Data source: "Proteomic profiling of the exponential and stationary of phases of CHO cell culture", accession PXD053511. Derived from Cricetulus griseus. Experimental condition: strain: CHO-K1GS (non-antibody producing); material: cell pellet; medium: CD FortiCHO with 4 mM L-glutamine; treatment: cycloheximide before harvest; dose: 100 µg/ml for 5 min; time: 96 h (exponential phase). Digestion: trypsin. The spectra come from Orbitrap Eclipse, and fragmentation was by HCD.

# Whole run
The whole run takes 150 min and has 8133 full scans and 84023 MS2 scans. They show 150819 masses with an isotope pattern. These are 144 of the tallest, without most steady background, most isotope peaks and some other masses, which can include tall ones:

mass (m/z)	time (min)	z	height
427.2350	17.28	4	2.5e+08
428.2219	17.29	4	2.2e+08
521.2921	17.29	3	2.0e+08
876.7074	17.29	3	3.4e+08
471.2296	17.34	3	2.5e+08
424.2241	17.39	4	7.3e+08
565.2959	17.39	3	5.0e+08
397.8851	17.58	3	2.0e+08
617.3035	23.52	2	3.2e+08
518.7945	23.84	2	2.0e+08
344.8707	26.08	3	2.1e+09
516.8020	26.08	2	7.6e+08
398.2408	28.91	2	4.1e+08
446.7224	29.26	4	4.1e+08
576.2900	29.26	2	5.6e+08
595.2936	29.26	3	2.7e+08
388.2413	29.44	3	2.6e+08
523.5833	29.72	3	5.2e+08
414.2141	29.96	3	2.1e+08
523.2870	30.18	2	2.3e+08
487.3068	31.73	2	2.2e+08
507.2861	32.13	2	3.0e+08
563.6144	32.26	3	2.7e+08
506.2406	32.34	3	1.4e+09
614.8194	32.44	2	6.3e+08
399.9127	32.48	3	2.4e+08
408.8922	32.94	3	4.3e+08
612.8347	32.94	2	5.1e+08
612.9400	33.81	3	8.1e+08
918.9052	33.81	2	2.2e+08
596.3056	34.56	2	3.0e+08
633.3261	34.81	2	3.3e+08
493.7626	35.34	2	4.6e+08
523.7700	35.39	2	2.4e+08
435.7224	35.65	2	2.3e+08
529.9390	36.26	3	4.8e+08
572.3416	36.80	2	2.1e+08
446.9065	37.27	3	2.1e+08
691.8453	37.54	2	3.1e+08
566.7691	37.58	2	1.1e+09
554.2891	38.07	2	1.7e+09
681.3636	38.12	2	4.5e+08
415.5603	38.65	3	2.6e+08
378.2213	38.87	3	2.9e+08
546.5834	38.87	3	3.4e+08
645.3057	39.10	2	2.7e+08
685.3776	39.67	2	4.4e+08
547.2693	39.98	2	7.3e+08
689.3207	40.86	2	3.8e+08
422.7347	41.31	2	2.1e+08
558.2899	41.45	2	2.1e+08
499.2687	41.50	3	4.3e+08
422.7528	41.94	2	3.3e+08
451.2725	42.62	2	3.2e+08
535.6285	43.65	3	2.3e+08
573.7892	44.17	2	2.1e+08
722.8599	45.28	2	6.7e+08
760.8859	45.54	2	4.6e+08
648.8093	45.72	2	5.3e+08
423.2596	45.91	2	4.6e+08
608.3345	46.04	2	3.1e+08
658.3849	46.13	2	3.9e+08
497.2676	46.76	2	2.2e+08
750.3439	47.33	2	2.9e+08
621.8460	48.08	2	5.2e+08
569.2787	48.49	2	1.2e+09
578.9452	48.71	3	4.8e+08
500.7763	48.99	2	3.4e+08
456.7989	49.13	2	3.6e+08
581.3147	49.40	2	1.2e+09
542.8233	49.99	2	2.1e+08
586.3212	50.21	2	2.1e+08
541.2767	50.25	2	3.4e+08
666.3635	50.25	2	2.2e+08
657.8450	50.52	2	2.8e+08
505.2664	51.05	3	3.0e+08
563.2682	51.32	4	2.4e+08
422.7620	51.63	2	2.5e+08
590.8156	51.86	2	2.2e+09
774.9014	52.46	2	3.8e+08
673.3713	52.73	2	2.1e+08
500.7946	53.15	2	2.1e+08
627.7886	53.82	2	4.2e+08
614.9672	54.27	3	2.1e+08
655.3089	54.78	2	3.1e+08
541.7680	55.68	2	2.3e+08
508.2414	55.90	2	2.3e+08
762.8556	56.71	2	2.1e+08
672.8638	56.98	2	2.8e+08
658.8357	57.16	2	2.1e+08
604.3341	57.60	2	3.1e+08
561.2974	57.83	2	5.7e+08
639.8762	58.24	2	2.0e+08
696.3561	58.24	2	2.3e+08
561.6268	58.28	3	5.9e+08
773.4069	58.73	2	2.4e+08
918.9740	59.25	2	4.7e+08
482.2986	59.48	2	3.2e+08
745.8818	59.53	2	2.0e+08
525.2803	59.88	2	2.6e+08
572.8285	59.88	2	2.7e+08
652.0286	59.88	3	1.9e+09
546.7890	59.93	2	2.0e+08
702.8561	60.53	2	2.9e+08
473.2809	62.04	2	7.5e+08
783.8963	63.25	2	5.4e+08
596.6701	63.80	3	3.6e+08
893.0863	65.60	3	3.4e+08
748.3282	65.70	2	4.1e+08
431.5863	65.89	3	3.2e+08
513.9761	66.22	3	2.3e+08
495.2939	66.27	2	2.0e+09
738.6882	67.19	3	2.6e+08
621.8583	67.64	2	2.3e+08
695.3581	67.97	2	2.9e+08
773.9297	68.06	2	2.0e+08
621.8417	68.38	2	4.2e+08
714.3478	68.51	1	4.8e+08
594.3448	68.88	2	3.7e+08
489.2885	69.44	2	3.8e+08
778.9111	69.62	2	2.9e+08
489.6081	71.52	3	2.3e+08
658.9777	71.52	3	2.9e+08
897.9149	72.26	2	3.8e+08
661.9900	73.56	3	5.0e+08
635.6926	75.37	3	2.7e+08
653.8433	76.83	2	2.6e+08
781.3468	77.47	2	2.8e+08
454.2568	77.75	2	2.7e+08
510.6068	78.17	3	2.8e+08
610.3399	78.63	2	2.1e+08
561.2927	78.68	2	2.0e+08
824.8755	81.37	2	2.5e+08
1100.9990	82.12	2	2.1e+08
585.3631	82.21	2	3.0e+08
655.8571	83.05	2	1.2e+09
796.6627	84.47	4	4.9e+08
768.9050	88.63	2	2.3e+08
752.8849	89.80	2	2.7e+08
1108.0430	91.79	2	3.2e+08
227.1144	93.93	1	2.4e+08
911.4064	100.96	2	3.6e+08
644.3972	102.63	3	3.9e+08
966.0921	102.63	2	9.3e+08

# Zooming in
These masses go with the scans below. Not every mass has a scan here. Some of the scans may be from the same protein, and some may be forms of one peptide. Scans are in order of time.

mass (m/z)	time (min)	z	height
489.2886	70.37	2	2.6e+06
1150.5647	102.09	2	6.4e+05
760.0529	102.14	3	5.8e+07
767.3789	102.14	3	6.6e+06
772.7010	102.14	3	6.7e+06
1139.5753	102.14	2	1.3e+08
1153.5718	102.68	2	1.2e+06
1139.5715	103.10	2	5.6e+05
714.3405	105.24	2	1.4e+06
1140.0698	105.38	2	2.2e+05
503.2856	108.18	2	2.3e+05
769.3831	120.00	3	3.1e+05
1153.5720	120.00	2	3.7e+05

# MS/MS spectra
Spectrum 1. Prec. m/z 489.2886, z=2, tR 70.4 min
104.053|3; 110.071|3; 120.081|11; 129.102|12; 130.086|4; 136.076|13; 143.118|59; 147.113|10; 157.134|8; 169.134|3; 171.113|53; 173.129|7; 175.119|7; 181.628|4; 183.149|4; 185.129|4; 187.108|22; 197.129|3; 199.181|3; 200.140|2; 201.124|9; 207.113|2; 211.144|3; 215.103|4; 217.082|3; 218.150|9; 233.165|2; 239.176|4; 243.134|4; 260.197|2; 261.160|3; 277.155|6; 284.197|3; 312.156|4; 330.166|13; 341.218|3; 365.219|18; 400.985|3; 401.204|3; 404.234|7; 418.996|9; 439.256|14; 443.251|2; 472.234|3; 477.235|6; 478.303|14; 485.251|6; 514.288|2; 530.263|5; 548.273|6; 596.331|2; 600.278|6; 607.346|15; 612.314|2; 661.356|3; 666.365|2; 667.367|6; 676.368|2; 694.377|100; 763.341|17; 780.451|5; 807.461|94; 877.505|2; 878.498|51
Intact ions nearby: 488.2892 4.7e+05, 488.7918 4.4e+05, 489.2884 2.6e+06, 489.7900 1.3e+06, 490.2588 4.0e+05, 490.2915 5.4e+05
Matches:
1) VAISELFAK: high
From: Nucleolin (Ncl, A0A8C2QPD9)
Identified fragments: 120.081 (immonium F) | 129.102 (y1-H2O) | 130.086 (y1-NH3) | 143.118 (a2) | 147.113 (y1) | 157.134 (internal AI-CO) | 171.113 (b2) | 185.129 (internal AI) | 200.140 (y2-H2O) | 201.124 (y2-NH3) | 217.082 (internal SE) | 218.150 (y2) | 233.165 (internal LF-CO) | 243.134 (internal EL) | 261.160 (internal LF) | 284.197 (b3) | 312.156 (internal ISE-H2O) | 330.166 (internal ISE) | 365.219 (y3) | 401.204 (internal AISE) | 404.234 (y7^2) | 443.251 (internal ISEL) | 477.235 (internal SELF) | 478.303 (y4) | 607.346 (y5) | 676.368 (y6-H2O) | 694.377 (y6) | 807.461 (y7) | 878.498 (y8)

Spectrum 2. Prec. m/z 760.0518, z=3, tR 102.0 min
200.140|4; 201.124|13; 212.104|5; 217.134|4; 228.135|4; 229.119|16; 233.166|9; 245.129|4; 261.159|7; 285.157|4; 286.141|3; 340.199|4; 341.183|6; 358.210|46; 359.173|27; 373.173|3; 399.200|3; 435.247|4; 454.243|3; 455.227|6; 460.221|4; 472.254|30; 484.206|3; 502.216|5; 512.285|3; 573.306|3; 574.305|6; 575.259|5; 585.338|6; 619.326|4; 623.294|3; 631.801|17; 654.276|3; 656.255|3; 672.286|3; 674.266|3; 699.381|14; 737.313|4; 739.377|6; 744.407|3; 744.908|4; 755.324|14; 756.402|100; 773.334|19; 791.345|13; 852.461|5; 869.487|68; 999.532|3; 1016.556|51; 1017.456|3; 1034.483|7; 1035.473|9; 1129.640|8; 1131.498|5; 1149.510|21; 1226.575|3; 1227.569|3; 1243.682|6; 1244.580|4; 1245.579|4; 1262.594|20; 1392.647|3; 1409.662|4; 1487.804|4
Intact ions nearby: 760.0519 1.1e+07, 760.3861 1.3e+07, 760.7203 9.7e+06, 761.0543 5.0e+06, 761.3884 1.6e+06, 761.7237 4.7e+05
Matches:
1) VEGSESTTPFNLFIGNLNPNK: high
From: Nucleolin (Ncl, A0A8C2QPD9)
Identified fragments: 200.140 (internal NL-CO) | 201.124 (a2) | 212.104 (internal NP) | 217.134 (internal PF-CO) | 228.135 (internal NL) | 229.119 (b2) | 245.129 (internal PF) | 261.159 (y2) | 285.157 (internal IGN) | 286.141 (b3) | 340.199 (y3-H2O) | 341.183 (y3-NH3) | 358.210 (y3) | 359.173 (internal PFN) | 373.173 (b4) | 399.200 (internal GNLN) | 435.247 (y8^2) | 454.243 (y4-H2O) | 455.227 (y4-NH3) | 460.221 (internal TPFN) | 472.254 (y4) | 484.206 (b5-H2O) | 502.216 (b5) | 585.338 (y5) | 619.326 (internal PFNLF) | 672.286 (b7-H2O) | 699.381 (y6) | 739.377 (y7-NH3) | 744.407 (y13^2) | 744.908 (y13^2 iso1) | 756.402 (y7) | 773.334 (b8-H2O) | 791.345 (b8) | 852.461 (y8-NH3) | 869.487 (y8) | 999.532 (y9-NH3) | 1016.556 (y9) | 1017.456 (b10-H2O) | 1035.473 (b10) | 1129.640 (y10) | 1131.498 (b11-H2O) | 1149.510 (b11) | 1243.682 (y11) | 1244.580 (b12-H2O) | 1245.579 (b12-NH3) | 1262.594 (b12) | 1392.647 (b13-NH3) | 1409.662 (b13) | 1487.804 (y13)

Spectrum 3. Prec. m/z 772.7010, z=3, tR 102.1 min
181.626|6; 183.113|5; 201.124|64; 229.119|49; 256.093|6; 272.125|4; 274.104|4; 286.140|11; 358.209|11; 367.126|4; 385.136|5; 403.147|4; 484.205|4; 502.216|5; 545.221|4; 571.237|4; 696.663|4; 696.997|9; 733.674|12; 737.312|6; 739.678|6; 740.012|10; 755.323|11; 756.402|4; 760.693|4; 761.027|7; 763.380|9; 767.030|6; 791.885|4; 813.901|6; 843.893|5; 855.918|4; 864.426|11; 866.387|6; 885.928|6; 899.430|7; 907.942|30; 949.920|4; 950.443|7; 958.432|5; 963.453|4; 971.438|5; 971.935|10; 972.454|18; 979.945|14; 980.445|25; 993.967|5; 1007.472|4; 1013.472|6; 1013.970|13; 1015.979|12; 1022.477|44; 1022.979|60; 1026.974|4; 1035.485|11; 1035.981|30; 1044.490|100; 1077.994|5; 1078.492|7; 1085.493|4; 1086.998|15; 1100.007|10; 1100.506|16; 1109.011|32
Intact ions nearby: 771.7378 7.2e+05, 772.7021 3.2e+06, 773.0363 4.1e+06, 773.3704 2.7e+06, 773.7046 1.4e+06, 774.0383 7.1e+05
Matches: unknown

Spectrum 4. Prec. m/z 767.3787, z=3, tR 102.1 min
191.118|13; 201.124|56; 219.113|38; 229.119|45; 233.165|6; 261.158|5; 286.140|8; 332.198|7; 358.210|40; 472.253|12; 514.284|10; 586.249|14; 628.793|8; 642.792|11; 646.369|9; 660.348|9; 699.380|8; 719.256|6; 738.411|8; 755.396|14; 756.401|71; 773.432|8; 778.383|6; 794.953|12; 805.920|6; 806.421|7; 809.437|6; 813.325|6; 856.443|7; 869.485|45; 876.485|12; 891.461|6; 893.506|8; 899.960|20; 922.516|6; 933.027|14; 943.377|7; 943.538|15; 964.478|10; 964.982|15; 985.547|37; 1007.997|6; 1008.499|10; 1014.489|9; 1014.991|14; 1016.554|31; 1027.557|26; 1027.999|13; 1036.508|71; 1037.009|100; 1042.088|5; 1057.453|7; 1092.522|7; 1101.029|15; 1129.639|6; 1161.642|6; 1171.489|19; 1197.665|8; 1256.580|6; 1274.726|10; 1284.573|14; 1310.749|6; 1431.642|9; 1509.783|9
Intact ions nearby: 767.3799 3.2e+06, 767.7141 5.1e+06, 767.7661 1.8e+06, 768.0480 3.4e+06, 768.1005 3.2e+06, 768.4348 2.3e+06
Matches: no reliable match

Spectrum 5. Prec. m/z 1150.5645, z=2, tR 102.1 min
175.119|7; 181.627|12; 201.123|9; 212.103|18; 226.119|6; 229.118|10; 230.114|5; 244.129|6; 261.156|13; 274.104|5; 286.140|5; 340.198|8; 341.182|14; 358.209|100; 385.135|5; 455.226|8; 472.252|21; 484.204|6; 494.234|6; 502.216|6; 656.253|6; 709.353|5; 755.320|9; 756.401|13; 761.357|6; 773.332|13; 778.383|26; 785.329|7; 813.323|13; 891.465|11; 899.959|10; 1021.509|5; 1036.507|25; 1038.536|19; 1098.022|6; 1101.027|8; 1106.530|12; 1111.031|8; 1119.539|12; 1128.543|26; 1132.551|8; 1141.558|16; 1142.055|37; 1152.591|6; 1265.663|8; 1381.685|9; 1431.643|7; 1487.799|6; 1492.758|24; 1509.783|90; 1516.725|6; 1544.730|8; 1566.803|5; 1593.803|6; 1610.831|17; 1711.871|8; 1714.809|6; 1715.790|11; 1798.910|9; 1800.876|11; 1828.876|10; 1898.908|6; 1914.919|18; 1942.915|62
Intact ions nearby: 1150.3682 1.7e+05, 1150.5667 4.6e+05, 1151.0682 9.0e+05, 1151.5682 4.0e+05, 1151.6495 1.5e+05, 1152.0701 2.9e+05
Matches: no peptide assigned

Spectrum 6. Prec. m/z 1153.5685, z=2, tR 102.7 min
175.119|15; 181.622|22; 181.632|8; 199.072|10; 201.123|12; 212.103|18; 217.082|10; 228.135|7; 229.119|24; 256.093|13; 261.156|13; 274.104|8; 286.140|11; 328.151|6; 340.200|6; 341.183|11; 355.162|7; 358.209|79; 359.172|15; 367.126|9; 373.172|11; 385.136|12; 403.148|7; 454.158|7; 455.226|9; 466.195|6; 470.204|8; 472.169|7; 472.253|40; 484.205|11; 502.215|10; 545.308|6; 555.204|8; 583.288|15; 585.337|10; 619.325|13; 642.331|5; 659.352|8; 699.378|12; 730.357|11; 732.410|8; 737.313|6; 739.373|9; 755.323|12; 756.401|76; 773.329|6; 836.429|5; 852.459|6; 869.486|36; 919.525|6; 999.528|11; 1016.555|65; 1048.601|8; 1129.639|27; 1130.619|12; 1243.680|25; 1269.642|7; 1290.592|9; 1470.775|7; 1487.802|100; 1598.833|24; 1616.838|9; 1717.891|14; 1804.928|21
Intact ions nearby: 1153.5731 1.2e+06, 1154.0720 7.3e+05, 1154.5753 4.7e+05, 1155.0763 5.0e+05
Against scan 2, the neutral mass is about 27.99 Da heavier. Shared peaks include scan 2's y5, y6, y7, y8, y9, y10, y11 and y13. Shifted by that mass: that scan's b12 to 1290.592.
Matches:
1) VEGSESTT(+27.99)PFNLFIGNLNPNK: fairly high
From: Nucleolin (Ncl, A0A8C2QPD9)
Identified fragments: 199.072 (internal SE-H2O) | 201.123 (a2) | 212.103 (internal NP) | 217.082 (internal SE) | 228.135 (internal NL) | 229.119 (b2) | 256.093 (internal EGS-H2O) | 261.156 (y2) | 274.104 (internal EGS) | 286.140 (b3) | 328.151 (internal TT(+27.99)P) | 340.200 (y3-H2O) | 341.183 (y3-NH3) | 355.162 (b4-H2O) | 358.209 (y3) | 359.172 (internal PFN) | 373.172 (b4) | 403.148 (internal EGSE) | 455.226 (y4-NH3) | 472.253 (y4) | 484.205 (b5-H2O) | 502.215 (b5) | 585.337 (y5) | 619.325 (internal PFNLF) | 699.378 (y6) | 732.410 (internal PFNLFI) | 739.373 (y7-NH3) | 756.401 (y7) | 852.459 (y8-NH3) | 869.486 (y8) | 999.528 (y9-NH3) | 1016.555 (y9) | 1129.639 (y10) | 1243.680 (y11) | 1290.592 (b12) | 1470.775 (y13-NH3) | 1487.802 (y13) | 1598.833 (y14-H2O) | 1616.838 (y14) | 1717.891 (y15) | 1804.928 (y16)

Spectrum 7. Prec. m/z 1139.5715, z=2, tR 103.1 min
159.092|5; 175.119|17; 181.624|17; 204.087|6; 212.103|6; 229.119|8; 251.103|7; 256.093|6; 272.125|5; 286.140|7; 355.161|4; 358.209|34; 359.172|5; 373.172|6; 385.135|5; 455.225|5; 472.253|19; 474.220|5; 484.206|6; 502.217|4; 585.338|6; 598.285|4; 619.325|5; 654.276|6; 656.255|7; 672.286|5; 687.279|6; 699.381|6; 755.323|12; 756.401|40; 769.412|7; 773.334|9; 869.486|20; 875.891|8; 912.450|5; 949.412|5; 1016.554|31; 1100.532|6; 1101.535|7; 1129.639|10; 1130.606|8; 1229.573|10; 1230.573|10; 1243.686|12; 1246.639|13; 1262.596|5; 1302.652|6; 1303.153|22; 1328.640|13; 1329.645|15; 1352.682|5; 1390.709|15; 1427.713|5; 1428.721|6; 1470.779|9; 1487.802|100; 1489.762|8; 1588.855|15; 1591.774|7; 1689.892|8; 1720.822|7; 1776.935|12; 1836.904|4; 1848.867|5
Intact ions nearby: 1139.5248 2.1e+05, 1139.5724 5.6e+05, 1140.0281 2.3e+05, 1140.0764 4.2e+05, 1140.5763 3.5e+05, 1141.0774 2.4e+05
Same neutral mass as scan 2, in a different charge state. Recurring here: scan 2's y5, y6, y7, y8, y9, y10, y11 and y13.
Matches:
1) VEGSESTTPFNLFIGNLNPNK: high
From: Nucleolin (Ncl, A0A8C2QPD9)
Identified fragments: 212.103 (internal NP) | 229.119 (b2) | 286.140 (b3) | 355.161 (b4-H2O) | 358.209 (y3) | 359.172 (internal PFN) | 373.172 (b4) | 455.225 (y4-NH3) | 472.253 (y4) | 474.220 (a5) | 484.206 (b5-H2O) | 502.217 (b5) | 585.338 (y5) | 619.325 (internal PFNLF) | 672.286 (b7-H2O) | 699.381 (y6) | 756.401 (y7) | 773.334 (b8-H2O) | 869.486 (y8) | 1016.554 (y9) | 1129.639 (y10) | 1243.686 (y11) | 1262.596 (b12) | 1470.779 (y13-NH3) | 1487.802 (y13) | 1588.855 (y14) | 1689.892 (y15) | 1776.935 (y16)

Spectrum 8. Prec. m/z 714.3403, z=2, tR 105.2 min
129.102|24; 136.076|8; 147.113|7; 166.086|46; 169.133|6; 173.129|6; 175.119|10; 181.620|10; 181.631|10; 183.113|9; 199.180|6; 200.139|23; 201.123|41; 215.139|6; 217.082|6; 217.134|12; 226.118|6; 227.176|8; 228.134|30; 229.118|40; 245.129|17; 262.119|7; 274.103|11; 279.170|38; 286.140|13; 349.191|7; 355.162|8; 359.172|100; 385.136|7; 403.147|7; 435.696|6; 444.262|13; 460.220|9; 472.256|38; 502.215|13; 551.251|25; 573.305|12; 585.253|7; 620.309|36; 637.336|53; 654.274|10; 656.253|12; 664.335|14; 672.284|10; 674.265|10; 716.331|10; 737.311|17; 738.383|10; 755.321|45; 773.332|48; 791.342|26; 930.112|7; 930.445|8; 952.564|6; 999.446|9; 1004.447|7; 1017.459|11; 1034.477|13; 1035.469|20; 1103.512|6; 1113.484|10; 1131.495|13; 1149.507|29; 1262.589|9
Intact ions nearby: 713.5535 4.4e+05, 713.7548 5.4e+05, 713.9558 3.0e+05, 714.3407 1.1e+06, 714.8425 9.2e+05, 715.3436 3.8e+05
Relative to scan 7, the neutral mass is about 850.46 Da lighter. Recurring here: scan 7's b2, b3, b5 and b12. Shifted by that mass: scan 7's y9 to 166.086 (y1 here), y10 to 279.170 (y2 here), y13 to 637.336 (y5 here), y14 to 738.383 (y6 here).
Matches:
1) VEGSESTTPFNLF: high
From: Nucleolin (Ncl, A0A8C2QPD9)
Identified fragments: 166.086 (y1) | 200.139 (internal NL-CO) | 201.123 (a2) | 217.082 (internal SE) | 217.134 (internal PF-CO) | 228.134 (internal NL) | 229.118 (b2) | 245.129 (internal PF) | 262.119 (internal FN) | 274.103 (internal EGS) | 279.170 (y2) | 286.140 (b3) | 355.162 (b4-H2O) | 359.172 (internal PFN) | 403.147 (internal EGSE) | 460.220 (internal TPFN) | 472.256 (internal PFNL) | 502.215 (b5) | 620.309 (y5-NH3) | 637.336 (y5) | 672.284 (b7-H2O) | 738.383 (y6) | 773.332 (b8-H2O) | 791.342 (b8) | 1017.459 (b10-H2O) | 1035.469 (b10) | 1131.495 (b11-H2O) | 1149.507 (b11) | 1262.589 (b12)

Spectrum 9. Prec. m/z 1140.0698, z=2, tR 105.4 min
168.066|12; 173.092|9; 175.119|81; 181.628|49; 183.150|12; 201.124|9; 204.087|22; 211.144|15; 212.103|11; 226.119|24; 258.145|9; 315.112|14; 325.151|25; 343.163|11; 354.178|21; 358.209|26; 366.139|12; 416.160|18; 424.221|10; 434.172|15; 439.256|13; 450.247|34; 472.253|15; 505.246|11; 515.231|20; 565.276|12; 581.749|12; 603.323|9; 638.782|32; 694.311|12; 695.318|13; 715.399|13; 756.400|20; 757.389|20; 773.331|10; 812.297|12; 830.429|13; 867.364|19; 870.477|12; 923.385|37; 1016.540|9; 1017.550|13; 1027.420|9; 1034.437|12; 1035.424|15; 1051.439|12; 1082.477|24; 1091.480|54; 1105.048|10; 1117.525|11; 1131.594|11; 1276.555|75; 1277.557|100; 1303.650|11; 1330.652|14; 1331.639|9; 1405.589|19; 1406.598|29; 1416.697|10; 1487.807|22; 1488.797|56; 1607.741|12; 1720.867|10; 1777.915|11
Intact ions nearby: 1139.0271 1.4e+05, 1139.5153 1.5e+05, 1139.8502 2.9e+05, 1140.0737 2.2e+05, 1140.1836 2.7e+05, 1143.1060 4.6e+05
Relative to scan 2, this peptide measures about 0.99 Da heavier. The peaks in common include that scan's y3 and y4. Moved by the same mass: scan 2's y7 to 757.389, y8 to 870.477, y9 to 1017.550, y13 to 1488.797.
Matches:
1) VEGSESTTPFNLFIGN(+0.98)LNPNK: fairly high
From: Nucleolin (Ncl, A0A8C2QPD9)
Identified fragments: 201.124 (a2) | 258.145 (a3) | 358.209 (y3) | 472.253 (y4) | 757.389 (y7) | 773.331 (b8-H2O) | 870.477 (y8) | 1017.550 (y9) | 1488.797 (y13) | 1777.915 (y16)

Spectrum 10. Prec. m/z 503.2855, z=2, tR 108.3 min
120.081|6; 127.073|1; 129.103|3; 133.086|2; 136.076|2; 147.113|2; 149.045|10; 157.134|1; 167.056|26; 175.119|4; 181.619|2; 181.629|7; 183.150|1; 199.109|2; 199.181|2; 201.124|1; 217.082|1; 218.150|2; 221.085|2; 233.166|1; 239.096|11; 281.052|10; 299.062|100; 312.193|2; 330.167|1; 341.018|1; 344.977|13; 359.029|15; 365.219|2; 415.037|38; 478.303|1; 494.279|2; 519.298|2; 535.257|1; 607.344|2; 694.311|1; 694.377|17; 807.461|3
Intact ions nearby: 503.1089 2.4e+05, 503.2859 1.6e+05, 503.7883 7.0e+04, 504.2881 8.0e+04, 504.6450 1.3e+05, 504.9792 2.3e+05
Matches:
1) (+27.99)-VAISELFAK: low
From: Nucleolin (Ncl, A0A8C2QPD9), if the peptide is right
Identified fragments: 120.081 (immonium F) | 129.103 (y1-H2O) | 147.113 (y1) | 199.109 (b2) | 201.124 (y2-NH3) | 218.150 (y2) | 312.193 (b3) | 365.219 (y3) | 478.303 (y4) | 494.279 (parent-H2O^2) | 607.344 (y5) | 694.377 (y6) | 807.461 (y7)

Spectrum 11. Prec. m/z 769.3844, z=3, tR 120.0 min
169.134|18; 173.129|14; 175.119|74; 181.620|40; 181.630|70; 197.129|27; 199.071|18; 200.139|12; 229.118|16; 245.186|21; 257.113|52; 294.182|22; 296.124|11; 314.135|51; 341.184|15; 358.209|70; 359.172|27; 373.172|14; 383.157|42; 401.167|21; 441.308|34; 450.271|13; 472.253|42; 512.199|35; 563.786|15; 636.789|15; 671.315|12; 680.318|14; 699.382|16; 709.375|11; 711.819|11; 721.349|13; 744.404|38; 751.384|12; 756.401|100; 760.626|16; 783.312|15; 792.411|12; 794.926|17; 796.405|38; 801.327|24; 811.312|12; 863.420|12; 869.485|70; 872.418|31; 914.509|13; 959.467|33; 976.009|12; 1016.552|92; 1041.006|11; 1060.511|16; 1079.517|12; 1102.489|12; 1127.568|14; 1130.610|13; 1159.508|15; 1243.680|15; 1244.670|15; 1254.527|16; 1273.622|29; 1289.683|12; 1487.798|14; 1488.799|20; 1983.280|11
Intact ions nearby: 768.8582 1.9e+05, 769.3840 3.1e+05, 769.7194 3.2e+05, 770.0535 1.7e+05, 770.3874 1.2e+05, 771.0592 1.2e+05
The same neutral mass as scan 6, at another charge, but 17 min later. A modification may sit on another residue here, which would move the fragments between the two sites. The peaks in common include that scan's y3, y4, y6, y7, y8, y9, y11 and y13.
Matches:
1) (+27.99)-VEGSESTTPFNLFIGNLNPNK: fairly high
From: Nucleolin (Ncl, A0A8C2QPD9)
Identified fragments: 229.118 (a2) | 257.113 (b2) | 296.124 (b3-H2O) | 314.135 (b3) | 341.184 (y3-NH3) | 358.209 (y3) | 359.172 (internal PFN) | 373.172 (a4) | 383.157 (b4-H2O) | 401.167 (b4) | 472.253 (y4) | 512.199 (b5-H2O) | 699.382 (y6) | 744.404 (y13^2) | 756.401 (y7) | 794.926 (y14^2) | 801.327 (b8-H2O) | 869.485 (y8) | 1016.552 (y9) | 1243.680 (y11) | 1487.798 (y13) | 1488.799 (y13 iso1)

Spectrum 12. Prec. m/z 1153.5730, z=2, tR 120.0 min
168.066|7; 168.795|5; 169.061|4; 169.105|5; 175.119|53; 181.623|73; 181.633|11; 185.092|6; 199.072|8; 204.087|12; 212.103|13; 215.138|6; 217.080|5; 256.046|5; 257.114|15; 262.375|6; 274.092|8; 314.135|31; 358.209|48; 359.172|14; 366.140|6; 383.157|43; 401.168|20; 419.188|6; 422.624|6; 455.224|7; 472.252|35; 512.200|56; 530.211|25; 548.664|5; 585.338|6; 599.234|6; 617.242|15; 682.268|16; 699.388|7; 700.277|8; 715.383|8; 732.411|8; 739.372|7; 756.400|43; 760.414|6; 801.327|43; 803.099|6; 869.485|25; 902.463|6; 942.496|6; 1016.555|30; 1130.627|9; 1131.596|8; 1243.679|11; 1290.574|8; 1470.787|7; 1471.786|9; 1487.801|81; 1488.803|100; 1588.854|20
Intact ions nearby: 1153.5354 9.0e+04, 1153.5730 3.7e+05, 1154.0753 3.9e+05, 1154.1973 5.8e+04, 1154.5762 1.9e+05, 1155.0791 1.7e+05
Same neutral mass as scan 11, in a different charge state and at about the same time. Shared peaks include that scan's b4, y3, y4, y7, y8, y9, y11 and y13.
Matches:
1) (+27.99)-VEGSESTTPFNLFIGNLNPNK: fairly high
From: Nucleolin (Ncl, A0A8C2QPD9)
Identified fragments: 199.072 (internal SE-H2O) | 212.103 (internal NP) | 217.080 (internal SE) | 257.114 (b2) | 314.135 (b3) | 358.209 (y3) | 359.172 (internal PFN) | 383.157 (b4-H2O) | 401.168 (b4) | 455.224 (y4-NH3) | 472.252 (y4) | 512.200 (b5-H2O) | 530.211 (b5) | 585.338 (y5) | 599.234 (b6-H2O) | 617.242 (b6) | 700.277 (b7-H2O) | 732.411 (internal PFNLFI) | 739.372 (y7-NH3) | 756.400 (y7) | 801.327 (b8-H2O) | 869.485 (y8) | 1016.555 (y9) | 1243.679 (y11) | 1470.787 (y13-NH3) | 1471.786 (y13-NH3 iso1) | 1487.801 (y13) | 1488.803 (y13 iso1) | 1588.854 (y14)

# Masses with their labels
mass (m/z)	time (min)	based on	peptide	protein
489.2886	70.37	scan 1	VAISELFAK	Ncl
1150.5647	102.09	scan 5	unknown	-
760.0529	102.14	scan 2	VEGSESTTPFNLFIGNLNPNK	Ncl
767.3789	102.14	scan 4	unknown	-
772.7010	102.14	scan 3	unknown	-
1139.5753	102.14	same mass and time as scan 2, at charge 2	VEGSESTTPFNLFIGNLNPNK	Ncl
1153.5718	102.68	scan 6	VEGSESTT(+27.99)PFNLFIGNLNPNK	Ncl
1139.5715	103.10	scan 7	VEGSESTTPFNLFIGNLNPNK	Ncl
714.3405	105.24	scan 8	VEGSESTTPFNLF	Ncl
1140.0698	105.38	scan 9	VEGSESTTPFNLFIGN(+0.98)LNPNK	Ncl
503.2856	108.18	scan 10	(+27.99)-VAISELFAK (only a guess)	Ncl, if the peptide is right
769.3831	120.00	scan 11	(+27.99)-VEGSESTTPFNLFIGNLNPNK	Ncl
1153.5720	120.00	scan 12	(+27.99)-VEGSESTTPFNLFIGNLNPNK	Ncl

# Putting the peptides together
- Scans 1, 2, 6, 7, 8, 9, 11 and 12: 3 peptides of Nucleolin (Ncl, A0A8C2QPD9). These scans cover residues 300-320 and 327-335 of its 715 residues. Scan 10 may belong here too.